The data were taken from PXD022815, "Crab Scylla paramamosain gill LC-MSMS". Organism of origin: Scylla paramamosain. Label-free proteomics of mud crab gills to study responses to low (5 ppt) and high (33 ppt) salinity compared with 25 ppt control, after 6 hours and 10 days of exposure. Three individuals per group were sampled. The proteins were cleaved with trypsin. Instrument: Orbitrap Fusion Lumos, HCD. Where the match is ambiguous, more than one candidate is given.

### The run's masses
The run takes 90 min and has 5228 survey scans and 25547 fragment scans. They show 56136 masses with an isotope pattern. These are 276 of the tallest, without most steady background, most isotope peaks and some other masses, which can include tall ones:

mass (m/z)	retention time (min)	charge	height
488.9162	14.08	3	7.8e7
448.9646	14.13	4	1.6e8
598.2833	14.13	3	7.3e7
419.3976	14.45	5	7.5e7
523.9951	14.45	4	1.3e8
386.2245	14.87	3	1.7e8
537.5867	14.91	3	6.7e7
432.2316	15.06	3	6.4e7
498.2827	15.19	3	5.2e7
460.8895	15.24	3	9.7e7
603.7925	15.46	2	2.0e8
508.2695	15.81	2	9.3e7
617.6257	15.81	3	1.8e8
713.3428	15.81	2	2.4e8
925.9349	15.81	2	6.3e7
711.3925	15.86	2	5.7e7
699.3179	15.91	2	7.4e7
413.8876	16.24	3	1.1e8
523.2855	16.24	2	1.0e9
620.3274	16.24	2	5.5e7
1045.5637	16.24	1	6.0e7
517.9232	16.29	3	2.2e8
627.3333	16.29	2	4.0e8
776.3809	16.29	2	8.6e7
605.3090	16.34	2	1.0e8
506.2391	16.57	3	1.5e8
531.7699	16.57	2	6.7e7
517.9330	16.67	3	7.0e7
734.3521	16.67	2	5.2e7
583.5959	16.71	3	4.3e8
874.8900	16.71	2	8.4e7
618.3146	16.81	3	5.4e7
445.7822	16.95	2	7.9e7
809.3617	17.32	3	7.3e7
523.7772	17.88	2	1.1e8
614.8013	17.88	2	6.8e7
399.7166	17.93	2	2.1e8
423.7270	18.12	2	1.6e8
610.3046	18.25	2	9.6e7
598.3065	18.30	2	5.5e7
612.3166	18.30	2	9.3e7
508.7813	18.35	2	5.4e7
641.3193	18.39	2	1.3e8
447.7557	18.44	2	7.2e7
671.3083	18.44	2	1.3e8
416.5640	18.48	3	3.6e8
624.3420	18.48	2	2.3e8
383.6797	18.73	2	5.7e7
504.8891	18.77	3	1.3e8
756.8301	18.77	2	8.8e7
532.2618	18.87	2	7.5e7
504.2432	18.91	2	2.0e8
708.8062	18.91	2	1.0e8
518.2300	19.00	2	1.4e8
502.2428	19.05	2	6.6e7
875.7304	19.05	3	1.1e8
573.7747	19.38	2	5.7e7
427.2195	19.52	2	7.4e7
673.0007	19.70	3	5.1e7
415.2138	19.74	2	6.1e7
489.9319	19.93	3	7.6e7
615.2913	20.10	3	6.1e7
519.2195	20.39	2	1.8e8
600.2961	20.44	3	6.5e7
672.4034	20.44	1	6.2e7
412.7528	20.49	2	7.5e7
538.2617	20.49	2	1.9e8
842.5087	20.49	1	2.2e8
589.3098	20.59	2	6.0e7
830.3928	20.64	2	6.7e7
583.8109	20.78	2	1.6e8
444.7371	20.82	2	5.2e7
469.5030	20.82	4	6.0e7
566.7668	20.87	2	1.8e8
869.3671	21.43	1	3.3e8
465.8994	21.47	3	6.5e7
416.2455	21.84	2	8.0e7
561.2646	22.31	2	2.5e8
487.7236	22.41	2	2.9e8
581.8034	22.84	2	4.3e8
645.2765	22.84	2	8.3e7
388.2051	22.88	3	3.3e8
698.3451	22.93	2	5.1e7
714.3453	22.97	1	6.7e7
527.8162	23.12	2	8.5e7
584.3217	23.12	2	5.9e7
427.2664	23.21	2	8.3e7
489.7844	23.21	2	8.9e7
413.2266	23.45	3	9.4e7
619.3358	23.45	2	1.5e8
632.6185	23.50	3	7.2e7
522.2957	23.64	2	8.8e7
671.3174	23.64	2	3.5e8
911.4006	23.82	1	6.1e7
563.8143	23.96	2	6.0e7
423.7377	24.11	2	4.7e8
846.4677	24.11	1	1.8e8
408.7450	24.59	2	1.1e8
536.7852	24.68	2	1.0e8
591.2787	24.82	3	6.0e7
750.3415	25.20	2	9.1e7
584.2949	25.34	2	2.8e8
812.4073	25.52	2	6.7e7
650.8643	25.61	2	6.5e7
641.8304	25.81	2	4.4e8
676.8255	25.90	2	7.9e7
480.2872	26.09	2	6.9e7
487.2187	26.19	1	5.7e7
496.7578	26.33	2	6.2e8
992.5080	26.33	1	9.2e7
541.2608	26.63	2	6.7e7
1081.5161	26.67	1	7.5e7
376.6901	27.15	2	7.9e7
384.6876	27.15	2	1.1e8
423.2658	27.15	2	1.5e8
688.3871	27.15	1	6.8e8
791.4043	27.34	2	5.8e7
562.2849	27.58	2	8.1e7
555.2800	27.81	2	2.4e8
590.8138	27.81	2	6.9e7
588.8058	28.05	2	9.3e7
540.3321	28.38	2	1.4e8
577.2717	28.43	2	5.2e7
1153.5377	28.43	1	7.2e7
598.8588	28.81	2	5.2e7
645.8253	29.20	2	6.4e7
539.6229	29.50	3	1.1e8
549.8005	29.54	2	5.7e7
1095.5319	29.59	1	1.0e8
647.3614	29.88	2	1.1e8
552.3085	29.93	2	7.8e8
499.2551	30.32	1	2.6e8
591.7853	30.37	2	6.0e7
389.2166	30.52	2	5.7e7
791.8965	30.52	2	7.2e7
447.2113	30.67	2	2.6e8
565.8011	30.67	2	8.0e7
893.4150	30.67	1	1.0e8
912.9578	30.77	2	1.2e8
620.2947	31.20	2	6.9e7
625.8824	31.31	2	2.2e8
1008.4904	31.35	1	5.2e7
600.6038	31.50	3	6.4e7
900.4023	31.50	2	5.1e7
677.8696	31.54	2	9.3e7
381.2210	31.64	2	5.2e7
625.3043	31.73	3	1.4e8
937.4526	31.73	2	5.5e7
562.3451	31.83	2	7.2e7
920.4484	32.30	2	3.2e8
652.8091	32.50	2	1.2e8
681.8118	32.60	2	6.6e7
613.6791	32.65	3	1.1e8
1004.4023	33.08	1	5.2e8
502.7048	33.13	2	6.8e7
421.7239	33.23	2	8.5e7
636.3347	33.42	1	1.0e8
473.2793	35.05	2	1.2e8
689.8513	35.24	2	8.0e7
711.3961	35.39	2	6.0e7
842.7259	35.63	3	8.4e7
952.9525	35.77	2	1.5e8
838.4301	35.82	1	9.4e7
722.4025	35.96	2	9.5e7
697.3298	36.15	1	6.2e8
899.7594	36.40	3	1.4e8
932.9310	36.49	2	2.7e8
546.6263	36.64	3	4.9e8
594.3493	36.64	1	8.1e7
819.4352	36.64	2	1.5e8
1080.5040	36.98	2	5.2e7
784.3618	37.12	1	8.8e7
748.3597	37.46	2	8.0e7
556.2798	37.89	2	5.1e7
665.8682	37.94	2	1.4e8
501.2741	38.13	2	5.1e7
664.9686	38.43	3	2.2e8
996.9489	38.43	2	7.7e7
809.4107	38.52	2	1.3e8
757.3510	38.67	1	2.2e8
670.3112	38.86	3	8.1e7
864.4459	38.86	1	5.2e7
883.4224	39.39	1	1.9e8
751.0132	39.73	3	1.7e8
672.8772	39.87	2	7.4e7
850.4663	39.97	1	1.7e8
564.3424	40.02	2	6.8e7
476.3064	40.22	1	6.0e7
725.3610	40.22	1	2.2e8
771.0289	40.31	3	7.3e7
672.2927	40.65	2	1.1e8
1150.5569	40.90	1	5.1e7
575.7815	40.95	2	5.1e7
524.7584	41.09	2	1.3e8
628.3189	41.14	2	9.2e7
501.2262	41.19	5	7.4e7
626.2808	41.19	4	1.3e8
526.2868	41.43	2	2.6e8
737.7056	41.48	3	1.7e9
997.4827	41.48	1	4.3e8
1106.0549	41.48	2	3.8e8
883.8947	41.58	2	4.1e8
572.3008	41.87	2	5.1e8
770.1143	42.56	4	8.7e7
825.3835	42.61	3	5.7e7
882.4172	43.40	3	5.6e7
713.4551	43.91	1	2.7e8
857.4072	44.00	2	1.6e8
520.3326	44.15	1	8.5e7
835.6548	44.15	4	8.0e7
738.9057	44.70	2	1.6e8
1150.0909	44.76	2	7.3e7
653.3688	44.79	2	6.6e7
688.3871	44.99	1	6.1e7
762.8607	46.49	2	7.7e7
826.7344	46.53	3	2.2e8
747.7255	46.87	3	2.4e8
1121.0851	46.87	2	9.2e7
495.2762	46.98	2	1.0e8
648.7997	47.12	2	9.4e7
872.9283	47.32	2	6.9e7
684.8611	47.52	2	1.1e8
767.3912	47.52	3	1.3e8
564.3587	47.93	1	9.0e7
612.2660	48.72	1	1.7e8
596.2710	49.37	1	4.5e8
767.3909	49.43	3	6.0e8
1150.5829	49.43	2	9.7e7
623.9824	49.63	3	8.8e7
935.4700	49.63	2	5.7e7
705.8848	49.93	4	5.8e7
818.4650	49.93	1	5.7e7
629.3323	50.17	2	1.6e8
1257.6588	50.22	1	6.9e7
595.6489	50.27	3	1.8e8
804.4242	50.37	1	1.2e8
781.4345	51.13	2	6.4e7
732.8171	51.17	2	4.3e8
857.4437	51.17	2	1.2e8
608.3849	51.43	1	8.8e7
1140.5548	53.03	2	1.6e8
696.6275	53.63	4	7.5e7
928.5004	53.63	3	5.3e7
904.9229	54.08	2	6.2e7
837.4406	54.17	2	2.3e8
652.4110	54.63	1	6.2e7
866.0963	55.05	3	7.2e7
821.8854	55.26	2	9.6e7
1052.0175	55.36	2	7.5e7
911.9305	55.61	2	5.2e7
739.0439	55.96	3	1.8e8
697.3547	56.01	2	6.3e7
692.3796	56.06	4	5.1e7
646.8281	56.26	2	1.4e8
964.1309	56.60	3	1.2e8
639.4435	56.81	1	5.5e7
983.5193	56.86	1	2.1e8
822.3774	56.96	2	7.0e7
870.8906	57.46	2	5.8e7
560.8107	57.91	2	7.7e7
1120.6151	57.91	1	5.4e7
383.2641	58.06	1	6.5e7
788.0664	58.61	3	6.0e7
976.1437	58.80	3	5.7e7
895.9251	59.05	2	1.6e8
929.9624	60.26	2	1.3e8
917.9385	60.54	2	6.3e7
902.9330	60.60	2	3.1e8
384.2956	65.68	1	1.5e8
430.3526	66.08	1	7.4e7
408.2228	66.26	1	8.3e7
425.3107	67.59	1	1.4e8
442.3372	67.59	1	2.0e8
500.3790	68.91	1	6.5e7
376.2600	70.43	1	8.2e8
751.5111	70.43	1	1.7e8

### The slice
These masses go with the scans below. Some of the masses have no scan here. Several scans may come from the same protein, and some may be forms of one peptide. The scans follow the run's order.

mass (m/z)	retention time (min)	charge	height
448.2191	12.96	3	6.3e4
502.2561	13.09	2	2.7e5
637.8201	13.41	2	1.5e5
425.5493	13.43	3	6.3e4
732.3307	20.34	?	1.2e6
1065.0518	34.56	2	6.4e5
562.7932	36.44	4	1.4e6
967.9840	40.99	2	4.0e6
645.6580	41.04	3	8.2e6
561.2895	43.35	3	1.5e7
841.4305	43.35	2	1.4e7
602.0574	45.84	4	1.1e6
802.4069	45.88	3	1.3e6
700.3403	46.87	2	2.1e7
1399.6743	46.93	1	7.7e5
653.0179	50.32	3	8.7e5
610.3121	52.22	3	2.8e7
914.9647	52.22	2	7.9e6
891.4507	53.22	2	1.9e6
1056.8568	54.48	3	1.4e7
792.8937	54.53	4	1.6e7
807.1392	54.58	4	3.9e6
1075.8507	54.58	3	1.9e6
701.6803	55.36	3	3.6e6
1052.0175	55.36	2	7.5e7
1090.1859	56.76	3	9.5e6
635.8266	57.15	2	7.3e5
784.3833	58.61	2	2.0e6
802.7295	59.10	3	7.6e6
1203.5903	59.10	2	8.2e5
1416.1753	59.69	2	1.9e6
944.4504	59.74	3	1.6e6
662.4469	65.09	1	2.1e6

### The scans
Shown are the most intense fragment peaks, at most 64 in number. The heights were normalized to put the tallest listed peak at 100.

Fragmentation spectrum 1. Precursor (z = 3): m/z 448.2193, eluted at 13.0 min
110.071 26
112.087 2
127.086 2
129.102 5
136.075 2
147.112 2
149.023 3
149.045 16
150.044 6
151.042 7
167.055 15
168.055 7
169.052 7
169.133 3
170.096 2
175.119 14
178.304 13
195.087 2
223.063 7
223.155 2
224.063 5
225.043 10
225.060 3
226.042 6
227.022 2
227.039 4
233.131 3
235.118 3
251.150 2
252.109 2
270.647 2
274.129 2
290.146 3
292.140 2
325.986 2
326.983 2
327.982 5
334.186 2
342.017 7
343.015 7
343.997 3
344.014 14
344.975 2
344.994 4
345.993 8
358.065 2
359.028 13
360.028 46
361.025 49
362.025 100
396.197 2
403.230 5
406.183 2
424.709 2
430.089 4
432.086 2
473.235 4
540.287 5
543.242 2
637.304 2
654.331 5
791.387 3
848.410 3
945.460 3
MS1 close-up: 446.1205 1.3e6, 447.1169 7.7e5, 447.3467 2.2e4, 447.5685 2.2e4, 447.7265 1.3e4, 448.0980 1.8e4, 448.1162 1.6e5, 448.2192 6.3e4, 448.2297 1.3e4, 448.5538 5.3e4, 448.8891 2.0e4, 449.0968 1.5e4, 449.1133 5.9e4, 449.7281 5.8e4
Candidate sequences:
  M[Oxidation]LHPGHNHLDR [98%]
Labelled peaks:
  110.071 immonium H
  112.087 immonium R-NH3
  175.119 y1
  233.131 a2
  270.647 y4 2+
  290.146 y2
  334.186 b3-CH4SO
  396.197 y6 2+
  403.230 y3
  424.709 y7 2+
  473.235 y8 2+
  540.287 y4
  637.304 y5-NH3
  654.331 y5
  791.387 y6
  848.410 y7
  945.460 y8

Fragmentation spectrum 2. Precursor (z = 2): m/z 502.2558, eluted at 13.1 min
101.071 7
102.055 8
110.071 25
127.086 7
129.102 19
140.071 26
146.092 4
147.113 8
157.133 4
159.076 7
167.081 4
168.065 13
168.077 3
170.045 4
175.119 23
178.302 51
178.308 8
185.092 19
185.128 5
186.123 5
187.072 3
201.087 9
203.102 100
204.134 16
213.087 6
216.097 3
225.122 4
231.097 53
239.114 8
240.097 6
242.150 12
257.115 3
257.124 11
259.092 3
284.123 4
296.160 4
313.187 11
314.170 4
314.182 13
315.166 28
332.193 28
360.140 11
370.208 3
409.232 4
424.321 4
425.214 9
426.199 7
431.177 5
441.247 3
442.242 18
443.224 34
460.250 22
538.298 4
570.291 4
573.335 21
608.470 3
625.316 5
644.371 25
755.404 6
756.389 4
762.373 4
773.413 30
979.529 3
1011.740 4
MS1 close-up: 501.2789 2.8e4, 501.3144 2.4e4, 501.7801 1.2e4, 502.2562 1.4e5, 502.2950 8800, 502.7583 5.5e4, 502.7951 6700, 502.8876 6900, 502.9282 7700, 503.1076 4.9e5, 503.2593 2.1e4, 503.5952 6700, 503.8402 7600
Candidate sequences:
  TEEAIQQGK [99%]
Labelled peaks:
  101.071 immonium Q
  102.055 immonium E
  129.102 y1-H2O
  147.113 y1
  157.133 int(AI-CO)
  185.128 int(AI)
  186.123 y2-H2O
  201.087 int(EA)
  203.102 a2
  204.134 y2
  213.087 b2-H2O
  231.097 b2
  242.150 int(IQ)
  257.124 int(QQ)
  259.092 int(EE)
  296.160 int(EAI-H2O)
  313.187 int(AIQ)
  314.170 int(EAI)
  314.182 y3-H2O
  315.166 y3-NH3
  332.193 y3
  360.140 b3
  370.208 int(IQQ)
  431.177 b4
  441.247 int(AIQQ)
  442.242 y4-H2O
  443.224 y4-NH3
  460.250 y4
  573.335 y5
  644.371 y6
  755.404 y7-H2O
  756.389 y7-NH3
  773.413 y7

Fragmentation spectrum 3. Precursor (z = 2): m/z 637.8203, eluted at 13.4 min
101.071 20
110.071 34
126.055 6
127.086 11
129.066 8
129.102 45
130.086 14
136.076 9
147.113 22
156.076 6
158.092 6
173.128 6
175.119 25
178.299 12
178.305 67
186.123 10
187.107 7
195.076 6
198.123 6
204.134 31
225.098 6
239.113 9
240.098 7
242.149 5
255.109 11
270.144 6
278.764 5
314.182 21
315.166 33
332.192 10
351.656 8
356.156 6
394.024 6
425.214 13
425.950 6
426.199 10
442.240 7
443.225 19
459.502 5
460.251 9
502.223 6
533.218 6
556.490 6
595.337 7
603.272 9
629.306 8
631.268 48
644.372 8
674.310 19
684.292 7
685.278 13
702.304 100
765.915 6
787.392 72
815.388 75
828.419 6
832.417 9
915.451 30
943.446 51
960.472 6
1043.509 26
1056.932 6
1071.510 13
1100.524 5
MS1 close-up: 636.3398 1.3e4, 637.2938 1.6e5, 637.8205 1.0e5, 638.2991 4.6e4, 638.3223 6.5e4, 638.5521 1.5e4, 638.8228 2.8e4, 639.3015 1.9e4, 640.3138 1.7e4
Compared with scan 2, this peptide measures about 271.13 Da heavier. Recurring here: scan 2's y1, y2, y3, y4 and y6. Shifted by that mass: that scan's b2 to 502.223 (b4 here), b3 to 631.268 (b5 here), b4 to 702.304 (b6 here).
Candidate sequences:
  DRTEEAIQQGK [99%]
Labelled peaks:
  101.071 immonium Q
  129.102 y1-H2O
  130.086 y1-NH3
  147.113 y1
  186.123 y2-H2O
  187.107 y2-NH3
  204.134 y2
  242.149 int(IQ)
  255.109 b2-NH3
  314.182 y3-H2O
  315.166 y3-NH3
  332.192 y3
  351.656 b6 2+
  356.156 b3-NH3
  442.240 y4-H2O
  443.225 y4-NH3
  460.251 y4
  502.223 b4
  603.272 a5
  629.306 p-NH3 2+
  631.268 b5
  644.372 y6
  674.310 a6
  684.292 b6-H2O
  685.278 b6-NH3
  702.304 b6
  787.392 a7
  815.388 b7
  915.451 a8
  943.446 b8
  1043.509 a9
  1071.510 b9

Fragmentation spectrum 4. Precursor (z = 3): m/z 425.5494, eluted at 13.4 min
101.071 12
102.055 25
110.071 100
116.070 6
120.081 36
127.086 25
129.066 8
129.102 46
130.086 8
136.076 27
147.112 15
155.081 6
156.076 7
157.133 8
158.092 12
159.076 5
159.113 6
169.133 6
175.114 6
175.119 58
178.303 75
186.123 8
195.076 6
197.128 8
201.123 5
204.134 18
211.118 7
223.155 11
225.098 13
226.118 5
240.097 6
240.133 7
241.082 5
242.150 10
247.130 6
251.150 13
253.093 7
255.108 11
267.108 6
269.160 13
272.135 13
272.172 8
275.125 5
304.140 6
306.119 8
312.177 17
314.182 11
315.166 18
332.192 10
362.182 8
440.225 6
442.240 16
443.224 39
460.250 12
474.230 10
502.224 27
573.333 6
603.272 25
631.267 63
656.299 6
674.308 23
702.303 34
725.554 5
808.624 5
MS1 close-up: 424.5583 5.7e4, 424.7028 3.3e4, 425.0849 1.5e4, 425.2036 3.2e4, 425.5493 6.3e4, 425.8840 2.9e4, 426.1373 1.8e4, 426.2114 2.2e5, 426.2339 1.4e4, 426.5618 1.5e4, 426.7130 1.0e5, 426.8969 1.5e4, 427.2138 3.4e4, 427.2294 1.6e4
Same neutral mass as scan 3, in a different charge state and at about the same time. The peaks in common include scan 3's b4, b5, b6, y1, y2, y3 and y4.
Candidate sequences:
  DRTEEAIQQGK [99%]
Labelled peaks:
  101.071 immonium Q
  102.055 immonium E
  129.102 y1-H2O
  130.086 y1-NH3
  147.112 y1
  186.123 y2-H2O
  204.134 y2
  255.108 b2-NH3
  272.135 b2
  314.182 y3-H2O
  315.166 y3-NH3
  332.192 y3
  442.240 y4-H2O
  443.224 y4-NH3
  460.250 y4
  474.230 a4
  502.224 b4
  573.333 y5
  603.272 a5
  631.267 b5
  674.308 a6
  702.303 b6

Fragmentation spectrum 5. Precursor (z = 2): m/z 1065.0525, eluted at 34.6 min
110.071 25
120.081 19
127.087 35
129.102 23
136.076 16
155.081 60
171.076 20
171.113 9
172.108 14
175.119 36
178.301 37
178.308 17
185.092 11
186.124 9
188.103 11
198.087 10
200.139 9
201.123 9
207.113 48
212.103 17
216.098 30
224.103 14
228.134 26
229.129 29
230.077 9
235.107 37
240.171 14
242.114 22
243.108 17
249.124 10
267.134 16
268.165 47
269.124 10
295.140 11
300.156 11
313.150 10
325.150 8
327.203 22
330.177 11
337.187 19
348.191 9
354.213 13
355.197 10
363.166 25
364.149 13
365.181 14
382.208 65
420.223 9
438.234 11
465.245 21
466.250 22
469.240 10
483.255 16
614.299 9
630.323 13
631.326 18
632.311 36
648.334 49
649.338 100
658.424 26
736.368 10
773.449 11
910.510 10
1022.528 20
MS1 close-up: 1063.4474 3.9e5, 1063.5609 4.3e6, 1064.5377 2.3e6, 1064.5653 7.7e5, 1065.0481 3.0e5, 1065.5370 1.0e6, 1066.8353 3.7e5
Candidate sequences:
  SFIADVTNEKNHDVLATVR [75%]
Labelled peaks:
  110.071 immonium H
  120.081 immonium F
  175.119 y1
  207.113 a2
  235.107 b2
  330.177 b3-H2O
  348.191 b3
  658.424 y6
  773.449 y7
  910.510 y8

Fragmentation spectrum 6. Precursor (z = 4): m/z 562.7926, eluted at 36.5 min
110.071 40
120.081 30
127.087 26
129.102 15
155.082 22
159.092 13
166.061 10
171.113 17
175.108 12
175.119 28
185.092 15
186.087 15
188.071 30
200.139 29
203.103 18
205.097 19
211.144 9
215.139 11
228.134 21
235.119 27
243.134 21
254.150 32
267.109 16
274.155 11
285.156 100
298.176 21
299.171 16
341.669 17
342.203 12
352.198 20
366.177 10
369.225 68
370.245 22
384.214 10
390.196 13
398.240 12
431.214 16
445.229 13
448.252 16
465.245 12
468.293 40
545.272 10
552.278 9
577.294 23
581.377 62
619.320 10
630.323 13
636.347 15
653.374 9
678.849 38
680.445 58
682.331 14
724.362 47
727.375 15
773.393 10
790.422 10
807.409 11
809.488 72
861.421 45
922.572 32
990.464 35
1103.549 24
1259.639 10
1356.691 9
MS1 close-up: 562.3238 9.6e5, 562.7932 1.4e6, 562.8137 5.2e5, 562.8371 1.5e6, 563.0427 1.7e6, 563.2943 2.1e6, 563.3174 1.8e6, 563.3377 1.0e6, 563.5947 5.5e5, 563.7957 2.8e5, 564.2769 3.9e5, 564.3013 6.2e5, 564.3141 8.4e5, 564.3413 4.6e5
Candidate sequences:
  PHGKFDLPPGVLEHFETATR [99%]
Labelled peaks:
  110.071 immonium H
  120.081 immonium F
  175.119 y1
  235.119 b2
  254.150 int(PGV)
  341.669 b6 2+
  342.203 int(VLE)
  431.214 y7 2+
  448.252 y4
  552.278 y9 2+
  577.294 y5
  630.323 y11 2+
  678.849 y12 2+
  682.331 b6
  724.362 y6
  727.375 y13 2+
  861.421 y7
  990.464 y8
  1103.549 y9
  1259.639 y11
  1356.691 y12

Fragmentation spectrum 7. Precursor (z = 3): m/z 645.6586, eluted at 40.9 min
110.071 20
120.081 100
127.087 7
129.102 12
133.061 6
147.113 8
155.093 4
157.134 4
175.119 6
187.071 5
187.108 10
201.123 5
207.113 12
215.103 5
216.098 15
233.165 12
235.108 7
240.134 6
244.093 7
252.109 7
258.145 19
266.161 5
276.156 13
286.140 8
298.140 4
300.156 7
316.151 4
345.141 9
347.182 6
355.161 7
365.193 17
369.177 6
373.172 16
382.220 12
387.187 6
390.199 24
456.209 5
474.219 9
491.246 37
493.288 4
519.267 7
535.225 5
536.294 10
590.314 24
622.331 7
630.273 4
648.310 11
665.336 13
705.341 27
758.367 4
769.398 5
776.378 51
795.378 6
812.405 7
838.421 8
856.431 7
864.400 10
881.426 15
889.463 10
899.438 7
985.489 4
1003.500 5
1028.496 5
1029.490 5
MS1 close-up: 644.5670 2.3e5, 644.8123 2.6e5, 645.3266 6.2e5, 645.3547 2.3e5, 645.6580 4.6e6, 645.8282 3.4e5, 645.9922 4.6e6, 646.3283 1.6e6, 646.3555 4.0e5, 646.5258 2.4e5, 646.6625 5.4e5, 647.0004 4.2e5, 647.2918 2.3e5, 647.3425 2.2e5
Candidate sequences:
  LNHK[Carbamyl]EFSFIADVTNEK [90%]
Labelled peaks:
  110.071 immonium H
  120.081 immonium F
  129.102 y1-H2O
  147.113 y1
  187.071 int(AD)
  187.108 int(DV-CO)
  201.123 int(VT)
  207.113 int(FS-CO)
  215.103 int(DV)
  216.098 int(TN)
  235.108 int(FS)
  244.093 int(NE)
  252.109 int(NH)
  258.145 y2-H2O
  276.156 y2
  286.140 int(ADV)
  298.140 int(DVT-H2O)
  300.156 int(IAD)
  316.151 int(DVT)
  345.141 int(TNE)
  347.182 b3-H2O
  365.193 b3
  373.172 y3-NH3
  387.187 int(ADVT)
  390.199 y3
  474.219 y4-NH3
  491.246 y4
  519.267 b4-NH3
  536.294 b4
  590.314 y5
  648.310 b5-NH3
  665.336 b5
  705.341 y6
  758.367 y7-H2O
  776.378 y7
  795.378 b6-NH3
  812.405 b6
  881.426 b7-H2O
  889.463 y8
  899.438 b7
  1028.496 b8-H2O
  1029.490 b8-H2O iso1

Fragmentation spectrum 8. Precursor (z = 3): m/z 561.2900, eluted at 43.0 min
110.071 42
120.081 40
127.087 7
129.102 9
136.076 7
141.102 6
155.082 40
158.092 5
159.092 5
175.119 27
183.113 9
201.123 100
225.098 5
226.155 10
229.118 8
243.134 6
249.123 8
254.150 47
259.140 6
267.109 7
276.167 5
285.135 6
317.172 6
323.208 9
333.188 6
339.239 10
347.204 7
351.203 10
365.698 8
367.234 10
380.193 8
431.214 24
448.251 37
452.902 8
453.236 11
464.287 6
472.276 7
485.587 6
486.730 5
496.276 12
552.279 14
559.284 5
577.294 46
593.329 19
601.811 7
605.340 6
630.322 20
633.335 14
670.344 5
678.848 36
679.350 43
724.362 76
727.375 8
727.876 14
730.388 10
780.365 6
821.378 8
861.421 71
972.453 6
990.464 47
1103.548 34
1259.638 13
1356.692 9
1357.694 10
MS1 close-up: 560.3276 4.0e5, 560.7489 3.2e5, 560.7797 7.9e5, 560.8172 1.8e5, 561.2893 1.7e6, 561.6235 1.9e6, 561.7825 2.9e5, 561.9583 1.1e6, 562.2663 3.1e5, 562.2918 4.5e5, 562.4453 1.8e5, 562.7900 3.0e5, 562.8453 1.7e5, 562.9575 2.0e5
Compared with scan 6, this peptide measures about 566.29 Da lighter. The peaks in common include scan 6's y8, y9, y9 2+, y11, y11 2+, y12, y12 2+ and y13 2+.
Candidate sequences:
  DLPPGVLEHFETATR [99%]
Labelled peaks:
  110.071 immonium H
  120.081 immonium F
  127.087 int(PG-CO)
  155.082 int(PG)
  158.092 y1-NH3
  175.119 y1
  201.123 a2
  229.118 b2
  243.134 int(LE)
  254.150 int(PGV)
  259.140 y2-NH3
  267.109 int(EH)
  276.167 y2
  285.135 int(HF)
  347.204 y3
  351.203 int(PPGV)
  367.234 int(PGVL)
  380.193 int(LEH)
  431.214 y7 2+
  448.251 y4
  452.902 y12 3+
  453.236 y12 3+ iso1
  464.287 int(PPGVL)
  486.730 y8-H2O 2+
  496.276 int(PGVLE)
  552.279 y9 2+
  559.284 y5-H2O
  577.294 y5
  593.329 int(PPGVLE)
  601.811 y10 2+
  630.322 y11 2+
  633.335 int(PGVLEH)
  678.848 y12 2+
  679.350 y12 2+ iso1
  724.362 y6
  727.375 y13 2+
  727.876 y13 2+ iso1
  861.421 y7
  972.453 y8-H2O
  990.464 y8
  1103.548 y9
  1259.638 y11
  1356.692 y12
  1357.694 y12 iso1

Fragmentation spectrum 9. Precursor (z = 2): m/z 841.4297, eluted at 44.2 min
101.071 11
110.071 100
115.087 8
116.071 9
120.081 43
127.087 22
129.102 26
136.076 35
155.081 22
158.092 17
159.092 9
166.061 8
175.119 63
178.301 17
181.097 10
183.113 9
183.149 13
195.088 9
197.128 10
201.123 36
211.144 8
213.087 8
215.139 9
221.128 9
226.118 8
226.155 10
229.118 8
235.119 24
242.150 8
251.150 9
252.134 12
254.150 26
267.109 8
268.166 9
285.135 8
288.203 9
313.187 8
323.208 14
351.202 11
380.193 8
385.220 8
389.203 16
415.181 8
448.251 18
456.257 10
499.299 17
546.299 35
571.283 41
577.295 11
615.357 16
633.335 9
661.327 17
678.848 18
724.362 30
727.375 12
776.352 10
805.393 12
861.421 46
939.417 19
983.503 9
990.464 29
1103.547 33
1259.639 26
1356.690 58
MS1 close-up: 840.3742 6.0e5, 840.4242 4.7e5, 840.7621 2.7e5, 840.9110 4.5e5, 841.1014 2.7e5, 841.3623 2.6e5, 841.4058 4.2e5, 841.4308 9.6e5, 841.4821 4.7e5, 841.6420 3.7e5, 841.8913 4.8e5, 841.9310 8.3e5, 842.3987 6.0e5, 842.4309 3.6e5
Same neutral mass as scan 8, in a different charge state. The peaks in common include scan 8's y6, y7, y8, y9, y11, y12, y12 2+ and y13 2+.
Candidate sequences:
  DLPPGVLEHFETATR [99%]
Labelled peaks:
  110.071 immonium H
  120.081 immonium F
  127.087 int(PG-CO)
  155.081 int(PG)
  158.092 y1-NH3
  175.119 y1
  183.149 int(LP-CO)
  201.123 a2
  211.144 int(LP)
  229.118 b2
  252.134 int(PPG)
  254.150 int(PGV)
  267.109 int(EH)
  285.135 int(HF)
  351.202 int(PPGV)
  380.193 int(LEH)
  448.251 y4
  577.295 y5
  633.335 int(PGVLEH)
  678.848 y12 2+
  724.362 y6
  727.375 y13 2+
  861.421 y7
  990.464 y8
  1103.547 y9
  1259.639 y11
  1356.690 y12

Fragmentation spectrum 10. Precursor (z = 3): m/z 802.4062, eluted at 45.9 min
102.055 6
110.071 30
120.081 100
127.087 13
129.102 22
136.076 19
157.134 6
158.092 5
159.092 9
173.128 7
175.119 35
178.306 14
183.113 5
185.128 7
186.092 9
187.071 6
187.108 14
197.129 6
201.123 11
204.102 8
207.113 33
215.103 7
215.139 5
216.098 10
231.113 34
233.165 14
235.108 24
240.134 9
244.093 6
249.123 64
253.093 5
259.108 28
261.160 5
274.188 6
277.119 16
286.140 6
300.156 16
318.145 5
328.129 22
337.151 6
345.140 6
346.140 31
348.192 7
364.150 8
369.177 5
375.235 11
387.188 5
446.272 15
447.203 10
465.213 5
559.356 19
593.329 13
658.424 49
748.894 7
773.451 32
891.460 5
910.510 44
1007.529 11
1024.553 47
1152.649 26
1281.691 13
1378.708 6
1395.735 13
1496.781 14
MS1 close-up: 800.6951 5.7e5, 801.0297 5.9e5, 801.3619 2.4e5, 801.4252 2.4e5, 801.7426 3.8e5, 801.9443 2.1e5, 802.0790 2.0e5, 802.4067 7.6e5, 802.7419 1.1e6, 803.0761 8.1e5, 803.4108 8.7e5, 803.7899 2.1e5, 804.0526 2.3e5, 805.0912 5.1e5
Candidate sequences:
  EFSFIADVTNEKNHDVLATVR [99%]
Labelled peaks:
  102.055 a1
  110.071 immonium H
  120.081 immonium F
  157.134 int(IA-CO)
  158.092 y1-NH3
  173.128 int(VT-CO)
  175.119 y1
  183.113 int(VT-H2O)
  185.128 int(IA)
  187.071 int(AD)
  187.108 int(DV-CO)
  201.123 int(VT)
  207.113 int(FS-CO)
  215.103 int(DV)
  216.098 int(TN)
  233.165 int(FI-CO)
  235.108 int(FS)
  244.093 int(NE)
  249.123 a2
  253.093 int(HD)
  259.108 b2-H2O
  261.160 int(FI)
  274.188 y2
  277.119 b2
  286.140 int(ADV)
  300.156 int(IAD)
  345.140 int(TNE)
  346.140 b3-H2O
  348.192 int(SFI)
  364.150 b3
  375.235 y3
  387.188 int(ADVT)
  446.272 y4
  559.356 y5
  658.424 y6
  748.894 y13 2+
  773.451 y7
  891.460 y16 2+
  910.510 y8
  1007.529 y9-NH3
  1024.553 y9
  1152.649 y10
  1281.691 y11
  1378.708 y12-NH3
  1395.735 y12
  1496.781 y13

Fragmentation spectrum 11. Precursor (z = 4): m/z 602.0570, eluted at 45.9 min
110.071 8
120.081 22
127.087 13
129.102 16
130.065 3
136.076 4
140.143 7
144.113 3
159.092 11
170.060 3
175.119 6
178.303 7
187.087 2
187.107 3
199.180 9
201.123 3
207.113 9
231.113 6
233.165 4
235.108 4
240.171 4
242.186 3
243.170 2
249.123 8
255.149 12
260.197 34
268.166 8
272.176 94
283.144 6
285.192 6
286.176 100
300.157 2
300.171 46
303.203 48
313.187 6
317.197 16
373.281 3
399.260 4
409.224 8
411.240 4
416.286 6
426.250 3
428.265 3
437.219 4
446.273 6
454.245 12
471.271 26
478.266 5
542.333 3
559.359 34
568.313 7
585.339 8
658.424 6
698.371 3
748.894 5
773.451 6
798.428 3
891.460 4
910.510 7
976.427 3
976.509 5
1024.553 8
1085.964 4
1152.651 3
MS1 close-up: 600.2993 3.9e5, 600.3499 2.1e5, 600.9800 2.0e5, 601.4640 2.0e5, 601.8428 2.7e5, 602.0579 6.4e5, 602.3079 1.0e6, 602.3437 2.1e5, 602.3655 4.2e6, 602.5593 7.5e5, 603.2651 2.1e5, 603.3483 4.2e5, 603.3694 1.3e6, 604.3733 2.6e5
Same neutral mass as scan 10, in a different charge state and at about the same time. Shared peaks include scan 10's y5, y6, y7, y8, y9, y10, y13 2+ and y16 2+.
Candidate sequences:
  EFSFIADVTNEKNHDVLATVR [99%]
Labelled peaks:
  110.071 immonium H
  120.081 immonium F
  175.119 y1
  249.123 a2
  428.265 y4-H2O
  446.273 y4
  542.333 y5-NH3
  559.359 y5
  568.313 y10-NH3 2+
  658.424 y6
  698.371 y12 2+
  748.894 y13 2+
  773.451 y7
  798.428 y14 2+
  891.460 y16 2+
  910.510 y8
  1024.553 y9
  1152.651 y10

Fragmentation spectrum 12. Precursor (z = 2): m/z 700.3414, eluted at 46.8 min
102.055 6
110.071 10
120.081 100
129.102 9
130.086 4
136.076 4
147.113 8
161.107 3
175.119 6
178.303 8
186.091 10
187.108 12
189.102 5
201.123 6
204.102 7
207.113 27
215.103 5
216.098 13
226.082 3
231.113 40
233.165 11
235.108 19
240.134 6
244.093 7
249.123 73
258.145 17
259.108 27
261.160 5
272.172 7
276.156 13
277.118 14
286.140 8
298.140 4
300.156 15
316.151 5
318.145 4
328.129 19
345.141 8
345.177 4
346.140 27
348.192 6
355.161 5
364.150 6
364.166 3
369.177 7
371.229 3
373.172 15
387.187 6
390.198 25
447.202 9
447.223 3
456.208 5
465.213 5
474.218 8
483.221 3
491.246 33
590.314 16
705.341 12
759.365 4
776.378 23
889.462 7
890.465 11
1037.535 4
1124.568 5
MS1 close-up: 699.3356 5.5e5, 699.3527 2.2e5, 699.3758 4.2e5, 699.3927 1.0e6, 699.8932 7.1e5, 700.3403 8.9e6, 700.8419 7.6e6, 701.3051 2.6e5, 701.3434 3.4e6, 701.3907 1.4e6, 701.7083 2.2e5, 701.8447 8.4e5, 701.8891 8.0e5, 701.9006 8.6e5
Compared with scan 10, this peptide measures about 1005.53 Da lighter. Recurring here: scan 10's b2 and b3. Shifted by that mass: scan 10's y11 to 276.156 (y2 here), y12 to 390.198 (y3 here), y13 to 491.246 (y4 here).
Candidate sequences:
  EFSFIADVTNEK [99%]
Labelled peaks:
  102.055 a1
  120.081 immonium F
  129.102 y1-H2O
  130.086 y1-NH3
  147.113 y1
  187.108 int(DV-CO)
  201.123 int(VT)
  207.113 int(FS-CO)
  215.103 int(DV)
  216.098 int(TN)
  226.082 int(NE-H2O)
  233.165 int(FI-CO)
  235.108 int(FS)
  244.093 int(NE)
  249.123 a2
  258.145 y2-H2O
  259.108 b2-H2O
  261.160 int(FI)
  276.156 y2
  277.118 b2
  286.140 int(ADV)
  298.140 int(DVT-H2O)
  300.156 int(IAD)
  316.151 int(DVT)
  345.141 int(TNE)
  346.140 b3-H2O
  348.192 int(SFI)
  364.150 b3
  373.172 y3-NH3
  387.187 int(ADVT)
  390.198 y3
  447.223 int(FIAD)
  474.218 y4-NH3
  491.246 y4
  590.314 y5
  705.341 y6
  776.378 y7
  889.462 y8

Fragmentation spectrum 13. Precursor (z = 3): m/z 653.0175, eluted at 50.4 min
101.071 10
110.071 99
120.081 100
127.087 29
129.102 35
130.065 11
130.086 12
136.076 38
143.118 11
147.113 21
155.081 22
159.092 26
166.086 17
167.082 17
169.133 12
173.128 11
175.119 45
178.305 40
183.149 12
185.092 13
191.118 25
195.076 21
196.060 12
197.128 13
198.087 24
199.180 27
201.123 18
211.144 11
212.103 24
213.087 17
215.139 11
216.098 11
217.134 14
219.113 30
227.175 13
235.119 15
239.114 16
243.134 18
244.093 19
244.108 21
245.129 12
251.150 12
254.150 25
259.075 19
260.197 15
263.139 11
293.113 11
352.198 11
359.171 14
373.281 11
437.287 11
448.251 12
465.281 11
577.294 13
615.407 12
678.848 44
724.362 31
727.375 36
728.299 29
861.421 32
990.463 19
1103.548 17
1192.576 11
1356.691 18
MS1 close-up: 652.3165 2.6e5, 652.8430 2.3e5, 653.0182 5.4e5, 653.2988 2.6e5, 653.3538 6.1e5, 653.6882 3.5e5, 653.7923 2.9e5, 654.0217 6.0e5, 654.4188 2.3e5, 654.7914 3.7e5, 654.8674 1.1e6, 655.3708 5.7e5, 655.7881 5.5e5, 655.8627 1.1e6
Compared with scan 8, the neutral mass is about 275.18 Da heavier. The peaks in common include scan 8's y5, y6, y7, y8, y9, y12, y12 2+ and y13 2+.
Candidate sequences:
  KFDLPPGVLEHFETATR [90%]
Labelled peaks:
  110.071 immonium H
  120.081 immonium F
  175.119 y1
  254.150 int(PGV)
  448.251 y4
  577.294 y5
  678.848 y12 2+
  724.362 y6
  727.375 y13 2+
  861.421 y7
  990.463 y8
  1103.548 y9
  1356.691 y12

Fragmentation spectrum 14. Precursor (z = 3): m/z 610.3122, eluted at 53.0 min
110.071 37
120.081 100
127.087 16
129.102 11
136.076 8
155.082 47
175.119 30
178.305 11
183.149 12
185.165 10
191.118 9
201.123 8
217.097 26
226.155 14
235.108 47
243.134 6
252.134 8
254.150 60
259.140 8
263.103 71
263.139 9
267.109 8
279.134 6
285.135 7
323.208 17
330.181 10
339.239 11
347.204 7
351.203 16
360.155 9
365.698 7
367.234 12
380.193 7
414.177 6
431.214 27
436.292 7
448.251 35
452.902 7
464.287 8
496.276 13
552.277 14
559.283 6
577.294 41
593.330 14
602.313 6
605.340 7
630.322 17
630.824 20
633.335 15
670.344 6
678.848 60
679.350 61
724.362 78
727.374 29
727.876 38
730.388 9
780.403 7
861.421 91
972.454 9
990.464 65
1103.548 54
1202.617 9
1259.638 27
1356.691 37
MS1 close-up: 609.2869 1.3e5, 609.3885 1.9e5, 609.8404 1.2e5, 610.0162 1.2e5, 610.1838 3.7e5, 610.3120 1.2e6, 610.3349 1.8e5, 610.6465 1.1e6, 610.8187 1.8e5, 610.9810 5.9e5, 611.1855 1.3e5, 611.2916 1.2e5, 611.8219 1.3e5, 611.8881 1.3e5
Against scan 13, the neutral mass is about 128.12 Da lighter. Shared peaks include that scan's y5, y6, y7, y8, y9, y12, y12 2+ and y13 2+.
Candidate sequences:
  FDLPPGVLEHFETATR [99%]
Labelled peaks:
  110.071 immonium H
  120.081 immonium F
  127.087 int(PG-CO)
  155.082 int(PG)
  175.119 y1
  235.108 a2
  243.134 int(LE)
  252.134 int(PPG)
  254.150 int(PGV)
  259.140 y2-NH3
  263.103 b2
  267.109 int(EH)
  285.135 int(HF)
  330.181 y3-NH3
  347.204 y3
  351.203 int(PPGV)
  367.234 int(PGVL)
  380.193 int(LEH)
  414.177 int(EHF)
  431.214 y7 2+
  448.251 y4
  464.287 int(PPGVL)
  496.276 int(PGVLE)
  552.277 y9 2+
  559.283 y5-H2O
  577.294 y5
  593.330 int(PPGVLE)
  630.322 y11 2+
  630.824 y11 2+ iso1
  633.335 int(PGVLEH)
  678.848 y12 2+
  679.350 y12 2+ iso1
  724.362 y6
  727.374 y13 2+
  727.876 y13 2+ iso1
  861.421 y7
  972.454 y8-H2O
  990.464 y8
  1103.548 y9
  1202.617 y10
  1259.638 y11
  1356.691 y12

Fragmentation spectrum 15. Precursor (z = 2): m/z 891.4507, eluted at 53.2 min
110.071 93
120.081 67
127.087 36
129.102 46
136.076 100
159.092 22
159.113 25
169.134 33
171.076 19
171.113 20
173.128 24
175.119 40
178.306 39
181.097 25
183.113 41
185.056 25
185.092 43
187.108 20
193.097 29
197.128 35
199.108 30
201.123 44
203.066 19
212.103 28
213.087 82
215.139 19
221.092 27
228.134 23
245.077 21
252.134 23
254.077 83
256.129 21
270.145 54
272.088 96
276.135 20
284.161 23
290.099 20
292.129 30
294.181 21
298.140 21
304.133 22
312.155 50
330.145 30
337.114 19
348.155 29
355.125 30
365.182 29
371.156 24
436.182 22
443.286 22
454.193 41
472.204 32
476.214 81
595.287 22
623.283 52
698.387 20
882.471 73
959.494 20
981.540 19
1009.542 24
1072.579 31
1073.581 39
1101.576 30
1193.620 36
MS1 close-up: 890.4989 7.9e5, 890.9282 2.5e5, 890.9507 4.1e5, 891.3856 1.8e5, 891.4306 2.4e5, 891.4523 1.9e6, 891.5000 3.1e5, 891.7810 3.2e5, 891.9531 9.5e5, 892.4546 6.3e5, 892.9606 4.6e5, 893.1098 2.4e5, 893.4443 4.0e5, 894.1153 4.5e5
Candidate sequences:
  DSSVTVPDVPSYQFIK [90%]
Labelled peaks:
  120.081 immonium F
  129.102 y1-H2O
  136.076 immonium Y
  185.056 b2-H2O
  203.066 b2
  272.088 b3-H2O
  284.161 int(VPS)
  290.099 b3
  312.155 int(VPD)
  330.145 int(PSY-H2O)
  348.155 int(PSY)
  371.156 b4-H2O
  472.204 b5-H2O
  476.214 int(PSYQ)
  623.283 int(PSYQF)
  698.387 y5
  882.471 y7
  981.540 y8
  1193.620 y10

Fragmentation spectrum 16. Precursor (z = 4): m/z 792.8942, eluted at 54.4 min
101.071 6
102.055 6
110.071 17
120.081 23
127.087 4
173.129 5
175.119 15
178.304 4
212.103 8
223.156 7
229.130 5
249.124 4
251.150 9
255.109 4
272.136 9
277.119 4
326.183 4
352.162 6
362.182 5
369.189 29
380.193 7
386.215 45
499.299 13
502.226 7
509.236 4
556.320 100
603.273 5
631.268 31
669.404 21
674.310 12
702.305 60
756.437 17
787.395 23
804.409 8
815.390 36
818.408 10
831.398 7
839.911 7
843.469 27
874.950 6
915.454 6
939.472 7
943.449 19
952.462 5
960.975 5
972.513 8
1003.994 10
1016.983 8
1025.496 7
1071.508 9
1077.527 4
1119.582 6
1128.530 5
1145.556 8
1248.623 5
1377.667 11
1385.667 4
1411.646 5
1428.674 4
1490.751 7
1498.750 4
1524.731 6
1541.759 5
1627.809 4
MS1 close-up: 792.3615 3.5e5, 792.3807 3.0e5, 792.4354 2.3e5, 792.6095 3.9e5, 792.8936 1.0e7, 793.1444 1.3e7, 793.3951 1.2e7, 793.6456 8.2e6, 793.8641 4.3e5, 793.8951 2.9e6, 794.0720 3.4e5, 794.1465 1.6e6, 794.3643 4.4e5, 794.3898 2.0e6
Compared with scan 4, the neutral mass is about 1893.92 Da heavier. The peaks in common include scan 4's b2, b4, b5 and b6.
Candidate sequences:
  DRTEEAIQQGK[Carbamyl]ELHIEEFESSLGLPNR [85%]
Labelled peaks:
  101.071 immonium Q
  102.055 immonium E
  110.071 immonium H
  120.081 immonium F
  175.119 y1
  212.103 int(PN)
  223.156 int(LH-CO)
  229.130 int(GK[Carbamyl])
  249.124 int(EF-CO)
  251.150 int(LH)
  255.109 b2-NH3
  272.136 b2
  277.119 int(EF)
  362.182 int(ELH-H2O)
  369.189 y3-NH3
  380.193 int(ELH)
  386.215 y3
  499.299 y4
  502.226 b4
  509.236 int(HIEE)
  556.320 y5
  603.273 a5
  631.268 b5
  669.404 y6
  674.310 a6
  702.305 b6
  756.437 y7
  787.395 a7
  815.390 b7
  831.398 b14-NH3 2+
  839.911 b14 2+
  843.469 y8
  915.454 a8
  943.449 b8
  952.462 b16-NH3 2+
  960.975 b16 2+
  972.513 y9
  1016.983 b17-NH3 2+
  1025.496 b17 2+
  1071.508 b9
  1119.582 y10
  1128.530 b10
  1248.623 y11
  1377.667 y12
  1411.646 b12-NH3
  1428.674 b12
  1490.751 y13
  1524.731 b13-NH3
  1541.759 b13
  1627.809 y14

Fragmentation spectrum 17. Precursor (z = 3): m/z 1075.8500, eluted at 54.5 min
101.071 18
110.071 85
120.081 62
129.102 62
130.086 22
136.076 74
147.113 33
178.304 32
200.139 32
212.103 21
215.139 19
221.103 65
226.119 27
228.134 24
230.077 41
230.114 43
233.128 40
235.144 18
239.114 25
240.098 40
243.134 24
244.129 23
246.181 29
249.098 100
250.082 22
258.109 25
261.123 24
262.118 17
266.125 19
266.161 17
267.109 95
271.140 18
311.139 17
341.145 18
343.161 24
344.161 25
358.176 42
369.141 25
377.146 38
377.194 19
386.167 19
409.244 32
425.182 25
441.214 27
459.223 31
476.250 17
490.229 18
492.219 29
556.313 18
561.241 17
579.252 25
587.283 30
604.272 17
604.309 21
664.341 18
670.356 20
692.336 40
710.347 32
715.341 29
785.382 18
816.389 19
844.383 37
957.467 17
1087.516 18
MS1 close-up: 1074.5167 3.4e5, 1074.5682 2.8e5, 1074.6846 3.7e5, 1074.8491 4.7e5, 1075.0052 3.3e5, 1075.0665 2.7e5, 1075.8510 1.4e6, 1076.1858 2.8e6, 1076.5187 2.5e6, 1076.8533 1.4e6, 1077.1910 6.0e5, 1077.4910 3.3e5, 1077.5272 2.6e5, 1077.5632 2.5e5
Candidate sequences:
  EHKDSLPPYTQQELEFDGVNIDNFYVK [90%]
Labelled peaks:
  101.071 immonium Q
  110.071 immonium H
  120.081 immonium F
  129.102 y1-H2O
  130.086 y1-NH3
  136.076 immonium Y
  147.113 y1
  239.114 a2
  246.181 y2
  249.098 b2-H2O
  267.109 b2
  271.140 int(GVN)
  343.161 int(NID)
  358.176 int(PPY)
  377.146 int(DNF)
  377.194 b3-H2O
  386.167 int(QQE)
  409.244 y3
  425.182 int(NFY)
  459.223 int(PPYT)
  490.229 int(PYTQ)
  492.219 b4-H2O
  556.313 y4
  579.252 b5-H2O
  587.283 int(PPYTQ)
  670.356 y5
  692.336 b6-H2O
  710.347 b6
  715.341 int(PPYTQQ)
  785.382 y6

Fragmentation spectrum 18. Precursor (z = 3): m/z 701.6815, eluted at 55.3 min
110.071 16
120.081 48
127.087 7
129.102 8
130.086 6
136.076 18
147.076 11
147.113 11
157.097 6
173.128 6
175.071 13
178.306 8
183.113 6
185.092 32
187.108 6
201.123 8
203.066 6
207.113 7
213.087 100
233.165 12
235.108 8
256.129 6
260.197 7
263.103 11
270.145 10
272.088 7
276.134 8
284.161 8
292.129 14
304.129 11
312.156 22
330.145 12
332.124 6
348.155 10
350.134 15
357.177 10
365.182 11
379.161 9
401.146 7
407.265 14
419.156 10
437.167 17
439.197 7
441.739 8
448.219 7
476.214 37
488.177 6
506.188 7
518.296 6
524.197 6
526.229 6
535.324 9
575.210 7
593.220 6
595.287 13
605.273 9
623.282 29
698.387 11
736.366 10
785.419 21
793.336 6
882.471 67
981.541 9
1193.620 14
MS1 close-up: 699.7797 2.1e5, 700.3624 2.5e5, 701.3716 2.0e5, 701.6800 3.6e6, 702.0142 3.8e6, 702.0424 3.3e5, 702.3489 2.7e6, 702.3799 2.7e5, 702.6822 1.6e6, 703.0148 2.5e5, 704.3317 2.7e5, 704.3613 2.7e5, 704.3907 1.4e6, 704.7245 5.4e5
Against scan 15, the neutral mass is about 321.14 Da heavier. Shared peaks include that scan's y5, y7, y8 and y10. Shifted by that mass: scan 15's b2 to 524.197 (b5 here).
Candidate sequences:
  SSFDSSVTVPDVPSYQFIK [99%]
Labelled peaks:
  120.081 immonium F
  129.102 y1-H2O
  130.086 y1-NH3
  136.076 immonium Y
  147.076 a2
  147.113 y1
  175.071 b2
  260.197 y2
  284.161 int(VPS)
  304.129 b3-H2O
  312.156 int(VPD)
  330.145 int(PSY-H2O)
  332.124 int(SFD-H2O)
  348.155 int(PSY)
  350.134 int(SFD)
  379.161 int(SYQ)
  407.265 y3
  419.156 b4-H2O
  437.167 b4
  439.197 int(YQF)
  441.739 y7 2+
  476.214 int(PSYQ)
  506.188 b5-H2O
  518.296 y4-NH3
  524.197 b5
  526.229 int(SYQF)
  535.324 y4
  593.220 b6-H2O
  623.282 int(PSYQF)
  698.387 y5
  736.366 int(PSYQFI)
  785.419 y6
  793.336 b8-H2O
  882.471 y7
  981.541 y8
  1193.620 y10

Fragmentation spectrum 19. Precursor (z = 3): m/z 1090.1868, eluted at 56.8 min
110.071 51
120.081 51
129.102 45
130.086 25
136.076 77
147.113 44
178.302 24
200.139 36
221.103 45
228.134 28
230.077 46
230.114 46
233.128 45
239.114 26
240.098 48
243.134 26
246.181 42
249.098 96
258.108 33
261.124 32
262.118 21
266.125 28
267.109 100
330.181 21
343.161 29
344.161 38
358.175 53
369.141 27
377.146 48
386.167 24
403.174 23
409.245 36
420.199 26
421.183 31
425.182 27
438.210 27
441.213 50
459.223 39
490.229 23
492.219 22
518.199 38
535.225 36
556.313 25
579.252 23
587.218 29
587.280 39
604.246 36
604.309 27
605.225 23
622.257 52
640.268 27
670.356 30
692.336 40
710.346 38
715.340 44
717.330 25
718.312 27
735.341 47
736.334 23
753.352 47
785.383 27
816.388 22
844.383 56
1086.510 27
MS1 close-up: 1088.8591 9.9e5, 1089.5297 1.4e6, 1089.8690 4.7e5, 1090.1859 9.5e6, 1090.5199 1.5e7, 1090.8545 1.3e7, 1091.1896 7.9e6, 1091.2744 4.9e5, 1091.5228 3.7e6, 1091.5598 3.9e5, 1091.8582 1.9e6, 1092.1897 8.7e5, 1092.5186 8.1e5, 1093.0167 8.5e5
Candidate sequences:
  EHK[Carbamyl]DSLPPYTQQELEFDGVNIDNFYVK [40%]
Labelled peaks:
  110.071 immonium H
  120.081 immonium F
  129.102 y1-H2O
  130.086 y1-NH3
  136.076 immonium Y
  147.113 y1
  239.114 a2
  246.181 y2
  249.098 b2-H2O
  267.109 b2
  343.161 int(NID)
  358.175 int(PPY)
  377.146 int(DNF)
  386.167 int(QQE)
  409.245 y3
  420.199 b3-H2O
  421.183 b3-NH3
  425.182 int(NFY)
  438.210 b3
  459.223 int(PPYT)
  490.229 int(PYTQ)
  535.225 b4-H2O
  556.313 y4
  587.280 int(PPYTQ)
  622.257 b5-H2O
  640.268 b5
  670.356 y5
  715.340 int(PPYTQQ)
  735.341 b6-H2O
  753.352 b6
  785.383 y6

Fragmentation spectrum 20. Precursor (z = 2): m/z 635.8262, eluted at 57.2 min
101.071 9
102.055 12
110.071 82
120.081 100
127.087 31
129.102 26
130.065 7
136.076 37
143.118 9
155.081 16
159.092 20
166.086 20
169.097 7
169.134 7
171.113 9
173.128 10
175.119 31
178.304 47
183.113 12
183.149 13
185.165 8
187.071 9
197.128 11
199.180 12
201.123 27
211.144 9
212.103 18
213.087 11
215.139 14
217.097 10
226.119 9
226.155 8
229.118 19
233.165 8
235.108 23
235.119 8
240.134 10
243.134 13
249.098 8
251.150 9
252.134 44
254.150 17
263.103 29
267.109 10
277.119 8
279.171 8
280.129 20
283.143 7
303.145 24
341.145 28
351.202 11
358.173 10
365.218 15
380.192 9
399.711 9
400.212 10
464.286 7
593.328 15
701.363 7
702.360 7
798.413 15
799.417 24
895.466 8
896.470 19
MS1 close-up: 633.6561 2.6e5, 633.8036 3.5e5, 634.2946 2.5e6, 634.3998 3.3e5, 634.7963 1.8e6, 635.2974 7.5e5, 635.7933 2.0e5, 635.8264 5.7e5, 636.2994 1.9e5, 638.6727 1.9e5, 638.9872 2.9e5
Compared with scan 14, the neutral mass is about 558.28 Da lighter. Shared peaks include scan 14's b2. Shifted by that mass, divided by the ion's charge: that scan's y6 to 166.086 (y1 here), y7 to 303.145 (y2 here), y11 to 701.363 (y6 here), y12 to 798.413 (y7 here), y12 2+ to 399.711 (y7 2+ here).
Candidate sequences:
  FDLPPGVLEHF [85%]
Labelled peaks:
  102.055 immonium E
  110.071 immonium H
  120.081 immonium F
  166.086 y1
  235.108 a2
  252.134 int(PPG)
  254.150 int(PGV)
  263.103 b2
  303.145 y2
  351.202 int(PPGV)
  358.173 b3-H2O
  365.218 int(LPPG)
  380.192 int(LEH)
  399.711 y7 2+
  464.286 int(PPGVL)
  593.328 int(PPGVLE)
  701.363 y6
  798.413 y7
  895.466 y8

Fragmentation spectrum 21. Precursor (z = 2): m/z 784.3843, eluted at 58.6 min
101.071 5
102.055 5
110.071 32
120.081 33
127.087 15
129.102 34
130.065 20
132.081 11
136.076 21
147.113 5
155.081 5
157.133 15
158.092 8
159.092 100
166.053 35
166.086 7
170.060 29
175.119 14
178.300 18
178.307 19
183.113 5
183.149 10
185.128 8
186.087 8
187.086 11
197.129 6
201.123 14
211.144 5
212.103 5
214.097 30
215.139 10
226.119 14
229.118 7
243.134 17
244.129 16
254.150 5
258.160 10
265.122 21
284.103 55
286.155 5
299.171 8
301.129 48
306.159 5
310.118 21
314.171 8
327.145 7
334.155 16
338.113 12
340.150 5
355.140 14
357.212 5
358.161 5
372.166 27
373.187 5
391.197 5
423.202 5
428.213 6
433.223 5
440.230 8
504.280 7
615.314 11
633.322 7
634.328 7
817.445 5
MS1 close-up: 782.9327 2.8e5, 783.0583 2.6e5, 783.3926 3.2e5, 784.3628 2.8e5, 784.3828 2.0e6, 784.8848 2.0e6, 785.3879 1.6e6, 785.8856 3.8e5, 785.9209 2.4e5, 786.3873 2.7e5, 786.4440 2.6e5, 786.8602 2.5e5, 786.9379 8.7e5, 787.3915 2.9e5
Candidate sequences:
  WNAIELDKFWVM[Oxidation] [45%]
Labelled peaks:
  102.055 immonium E
  120.081 immonium F
  159.092 immonium W
  166.053 y1
  201.123 y2-CH4SO
  265.122 y2
  284.103 b2-NH3
  299.171 int(NAI)
  301.129 b2
  314.171 int(AIE)
  340.150 int(ELD-H2O)
  355.140 b3-NH3
  357.212 int(LDK)
  358.161 int(ELD)
  372.166 b3
  391.197 int(DKF)
  428.213 int(NAIE)
  433.223 int(FWV)
  504.280 int(LDKF)
  634.328 y10 2+

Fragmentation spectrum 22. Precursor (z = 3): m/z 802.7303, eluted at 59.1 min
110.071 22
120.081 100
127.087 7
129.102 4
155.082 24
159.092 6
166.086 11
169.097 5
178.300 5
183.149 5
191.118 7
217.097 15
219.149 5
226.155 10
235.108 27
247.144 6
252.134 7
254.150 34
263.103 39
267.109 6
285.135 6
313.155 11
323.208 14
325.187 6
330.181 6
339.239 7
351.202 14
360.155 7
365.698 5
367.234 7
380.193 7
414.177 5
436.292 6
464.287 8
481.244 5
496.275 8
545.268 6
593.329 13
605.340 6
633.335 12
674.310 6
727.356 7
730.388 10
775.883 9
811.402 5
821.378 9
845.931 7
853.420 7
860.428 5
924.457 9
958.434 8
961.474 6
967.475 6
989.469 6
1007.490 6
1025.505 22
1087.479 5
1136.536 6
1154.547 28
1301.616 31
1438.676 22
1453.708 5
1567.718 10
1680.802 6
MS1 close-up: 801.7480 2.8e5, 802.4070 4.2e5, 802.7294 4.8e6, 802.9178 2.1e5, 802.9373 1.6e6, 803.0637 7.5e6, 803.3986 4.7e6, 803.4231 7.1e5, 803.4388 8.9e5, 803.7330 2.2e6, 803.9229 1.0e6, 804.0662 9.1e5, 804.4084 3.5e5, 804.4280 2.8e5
Against scan 14, this peptide measures about 577.25 Da heavier. The peaks in common include scan 14's b2. Moved by the same mass: that scan's y3 to 924.457 (y8 here), y4 to 1025.505 (y9 here), y5 to 1154.547 (y10 here), y6 to 1301.616 (y11 here), y7 to 1438.676 (y12 here).
Candidate sequences:
  FDLPPGVLEHFETATRDPAFF [99%]
Labelled peaks:
  110.071 immonium H
  120.081 immonium F
  127.087 int(PG-CO)
  155.082 int(PG)
  166.086 y1
  169.097 int(PA)
  235.108 a2
  252.134 int(PPG)
  254.150 int(PGV)
  263.103 b2
  267.109 int(EH)
  285.135 int(HF)
  313.155 y2
  351.202 int(PPGV)
  367.234 int(PGVL)
  380.193 int(LEH)
  414.177 int(EHF)
  464.287 int(PPGVL)
  481.244 y4
  496.275 int(PGVLE)
  593.329 int(PPGVLE)
  633.335 int(PGVLEH)
  853.420 y7
  924.457 y8
  967.475 y17 2+
  1007.490 y9-H2O
  1025.505 y9
  1136.536 y10-H2O
  1154.547 y10
  1301.616 y11
  1438.676 y12
  1567.718 y13
  1680.802 y14

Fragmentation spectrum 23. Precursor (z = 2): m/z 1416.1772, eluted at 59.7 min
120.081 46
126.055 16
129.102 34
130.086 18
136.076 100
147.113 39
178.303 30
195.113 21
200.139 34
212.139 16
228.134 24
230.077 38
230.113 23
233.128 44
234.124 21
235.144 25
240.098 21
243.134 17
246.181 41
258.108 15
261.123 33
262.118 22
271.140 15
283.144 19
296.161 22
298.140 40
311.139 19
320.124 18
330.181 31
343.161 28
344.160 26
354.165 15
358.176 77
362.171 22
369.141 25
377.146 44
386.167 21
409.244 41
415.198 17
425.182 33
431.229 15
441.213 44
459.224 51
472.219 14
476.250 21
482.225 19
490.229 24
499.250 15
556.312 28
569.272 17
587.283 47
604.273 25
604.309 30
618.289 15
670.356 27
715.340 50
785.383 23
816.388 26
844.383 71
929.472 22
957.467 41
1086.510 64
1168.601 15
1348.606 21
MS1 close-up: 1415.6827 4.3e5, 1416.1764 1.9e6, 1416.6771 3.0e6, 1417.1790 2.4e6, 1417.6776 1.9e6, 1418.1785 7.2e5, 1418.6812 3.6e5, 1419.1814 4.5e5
Relative to scan 17, the neutral mass is about 394.19 Da lighter. The peaks in common include scan 17's y1, y2, y3, y4, y5 and y6.
Candidate sequences:
  DSLPPYTQQELEFDGVNIDNFYVK [90%]
Labelled peaks:
  120.081 immonium F
  129.102 y1-H2O
  130.086 y1-NH3
  136.076 immonium Y
  147.113 y1
  246.181 y2
  271.140 int(GVN)
  298.140 b3-H2O
  320.124 int(FDG)
  343.161 int(NID)
  344.160 int(PYT-H2O)
  358.176 int(PPY)
  362.171 int(PYT)
  377.146 int(DNF)
  386.167 int(QQE)
  409.244 y3
  425.182 int(NFY)
  459.224 int(PPYT)
  490.229 int(PYTQ)
  499.250 int(QQEL)
  556.312 y4
  587.283 int(PPYTQ)
  618.289 int(PYTQQ)
  670.356 y5
  715.340 int(PPYTQQ)
  785.383 y6
  1168.601 y10

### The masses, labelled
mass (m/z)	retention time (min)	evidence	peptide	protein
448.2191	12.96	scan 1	M[Oxidation]LHPGHNHLDR	Tyrosinase copper-binding domain-containing protein (A0AAW0T520)
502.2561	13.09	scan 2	TEEAIQQGK	Tyrosinase copper-binding domain-containing protein (A0AAW0T520)
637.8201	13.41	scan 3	DRTEEAIQQGK	Tyrosinase copper-binding domain-containing protein (A0AAW0T520)
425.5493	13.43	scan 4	DRTEEAIQQGK	Tyrosinase copper-binding domain-containing protein (A0AAW0T520)
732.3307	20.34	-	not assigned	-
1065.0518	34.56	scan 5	SFIADVTNEKNHDVLATVR (uncertain)	Tyrosinase copper-binding domain-containing protein (A0AAW0T520), if the peptide is right
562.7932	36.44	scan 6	PHGKFDLPPGVLEHFETATR	Tyrosinase copper-binding domain-containing protein (A0AAW0T520)
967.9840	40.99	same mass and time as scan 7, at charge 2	LNHK[Carbamyl]EFSFIADVTNEK	Tyrosinase copper-binding domain-containing protein (A0AAW0T520)
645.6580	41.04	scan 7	LNHK[Carbamyl]EFSFIADVTNEK	Tyrosinase copper-binding domain-containing protein (A0AAW0T520)
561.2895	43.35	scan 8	DLPPGVLEHFETATR	Tyrosinase copper-binding domain-containing protein (A0AAW0T520)
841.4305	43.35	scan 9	DLPPGVLEHFETATR	Tyrosinase copper-binding domain-containing protein (A0AAW0T520)
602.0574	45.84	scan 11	EFSFIADVTNEKNHDVLATVR	Tyrosinase copper-binding domain-containing protein (A0AAW0T520)
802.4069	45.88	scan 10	EFSFIADVTNEKNHDVLATVR	Tyrosinase copper-binding domain-containing protein (A0AAW0T520)
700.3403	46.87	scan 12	EFSFIADVTNEK	Tyrosinase copper-binding domain-containing protein (A0AAW0T520)
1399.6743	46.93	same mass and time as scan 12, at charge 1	EFSFIADVTNEK	Tyrosinase copper-binding domain-containing protein (A0AAW0T520)
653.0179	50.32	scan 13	KFDLPPGVLEHFETATR	Tyrosinase copper-binding domain-containing protein (A0AAW0T520)
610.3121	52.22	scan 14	FDLPPGVLEHFETATR	Tyrosinase copper-binding domain-containing protein (A0AAW0T520)
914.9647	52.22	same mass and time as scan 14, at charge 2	FDLPPGVLEHFETATR	Tyrosinase copper-binding domain-containing protein (A0AAW0T520)
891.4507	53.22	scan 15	DSSVTVPDVPSYQFIK	Tyrosinase copper-binding domain-containing protein (A0AAW0T520)
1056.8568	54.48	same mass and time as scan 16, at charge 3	DRTEEAIQQGK[Carbamyl]ELHIEEFESSLGLPNR	Tyrosinase copper-binding domain-containing protein (A0AAW0T520)
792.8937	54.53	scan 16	DRTEEAIQQGK[Carbamyl]ELHIEEFESSLGLPNR	Tyrosinase copper-binding domain-containing protein (A0AAW0T520)
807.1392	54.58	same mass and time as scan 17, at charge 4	EHKDSLPPYTQQELEFDGVNIDNFYVK	Tyrosinase copper-binding domain-containing protein (A0AAW0T520)
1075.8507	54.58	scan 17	EHKDSLPPYTQQELEFDGVNIDNFYVK	Tyrosinase copper-binding domain-containing protein (A0AAW0T520)
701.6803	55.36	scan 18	SSFDSSVTVPDVPSYQFIK	Tyrosinase copper-binding domain-containing protein (A0AAW0T520)
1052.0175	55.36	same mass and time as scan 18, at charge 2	SSFDSSVTVPDVPSYQFIK	Tyrosinase copper-binding domain-containing protein (A0AAW0T520)
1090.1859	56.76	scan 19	EHK[Carbamyl]DSLPPYTQQELEFDGVNIDNFYVK (only a guess)	Tyrosinase copper-binding domain-containing protein (A0AAW0T520), if the peptide is right
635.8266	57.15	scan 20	FDLPPGVLEHF	Tyrosinase copper-binding domain-containing protein (A0AAW0T520)
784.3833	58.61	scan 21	WNAIELDKFWVM[Oxidation] (only a guess)	Tyrosinase copper-binding domain-containing protein (A0AAW0T520), if the peptide is right
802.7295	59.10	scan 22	FDLPPGVLEHFETATRDPAFF	Tyrosinase copper-binding domain-containing protein (A0AAW0T520)
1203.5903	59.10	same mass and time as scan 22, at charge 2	FDLPPGVLEHFETATRDPAFF	Tyrosinase copper-binding domain-containing protein (A0AAW0T520)
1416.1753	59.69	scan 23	DSLPPYTQQELEFDGVNIDNFYVK	Tyrosinase copper-binding domain-containing protein (A0AAW0T520)
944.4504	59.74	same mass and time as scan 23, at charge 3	DSLPPYTQQELEFDGVNIDNFYVK	Tyrosinase copper-binding domain-containing protein (A0AAW0T520)
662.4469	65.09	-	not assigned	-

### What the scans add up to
- Scans 1, 2, 3, 4, 6, 7, 8, 9, 10, 11, 12, 13, 14, 15, 16, 17, 18, 20, 22 and 23: 17 peptides of Tyrosinase copper-binding domain-containing protein (O3P69_015327, A0AAW0T520). These scans cover residues 374-398, 410-436, 472-496 and 528-584 of its 668 residues. Scans 5, 19 and 21 may belong here too.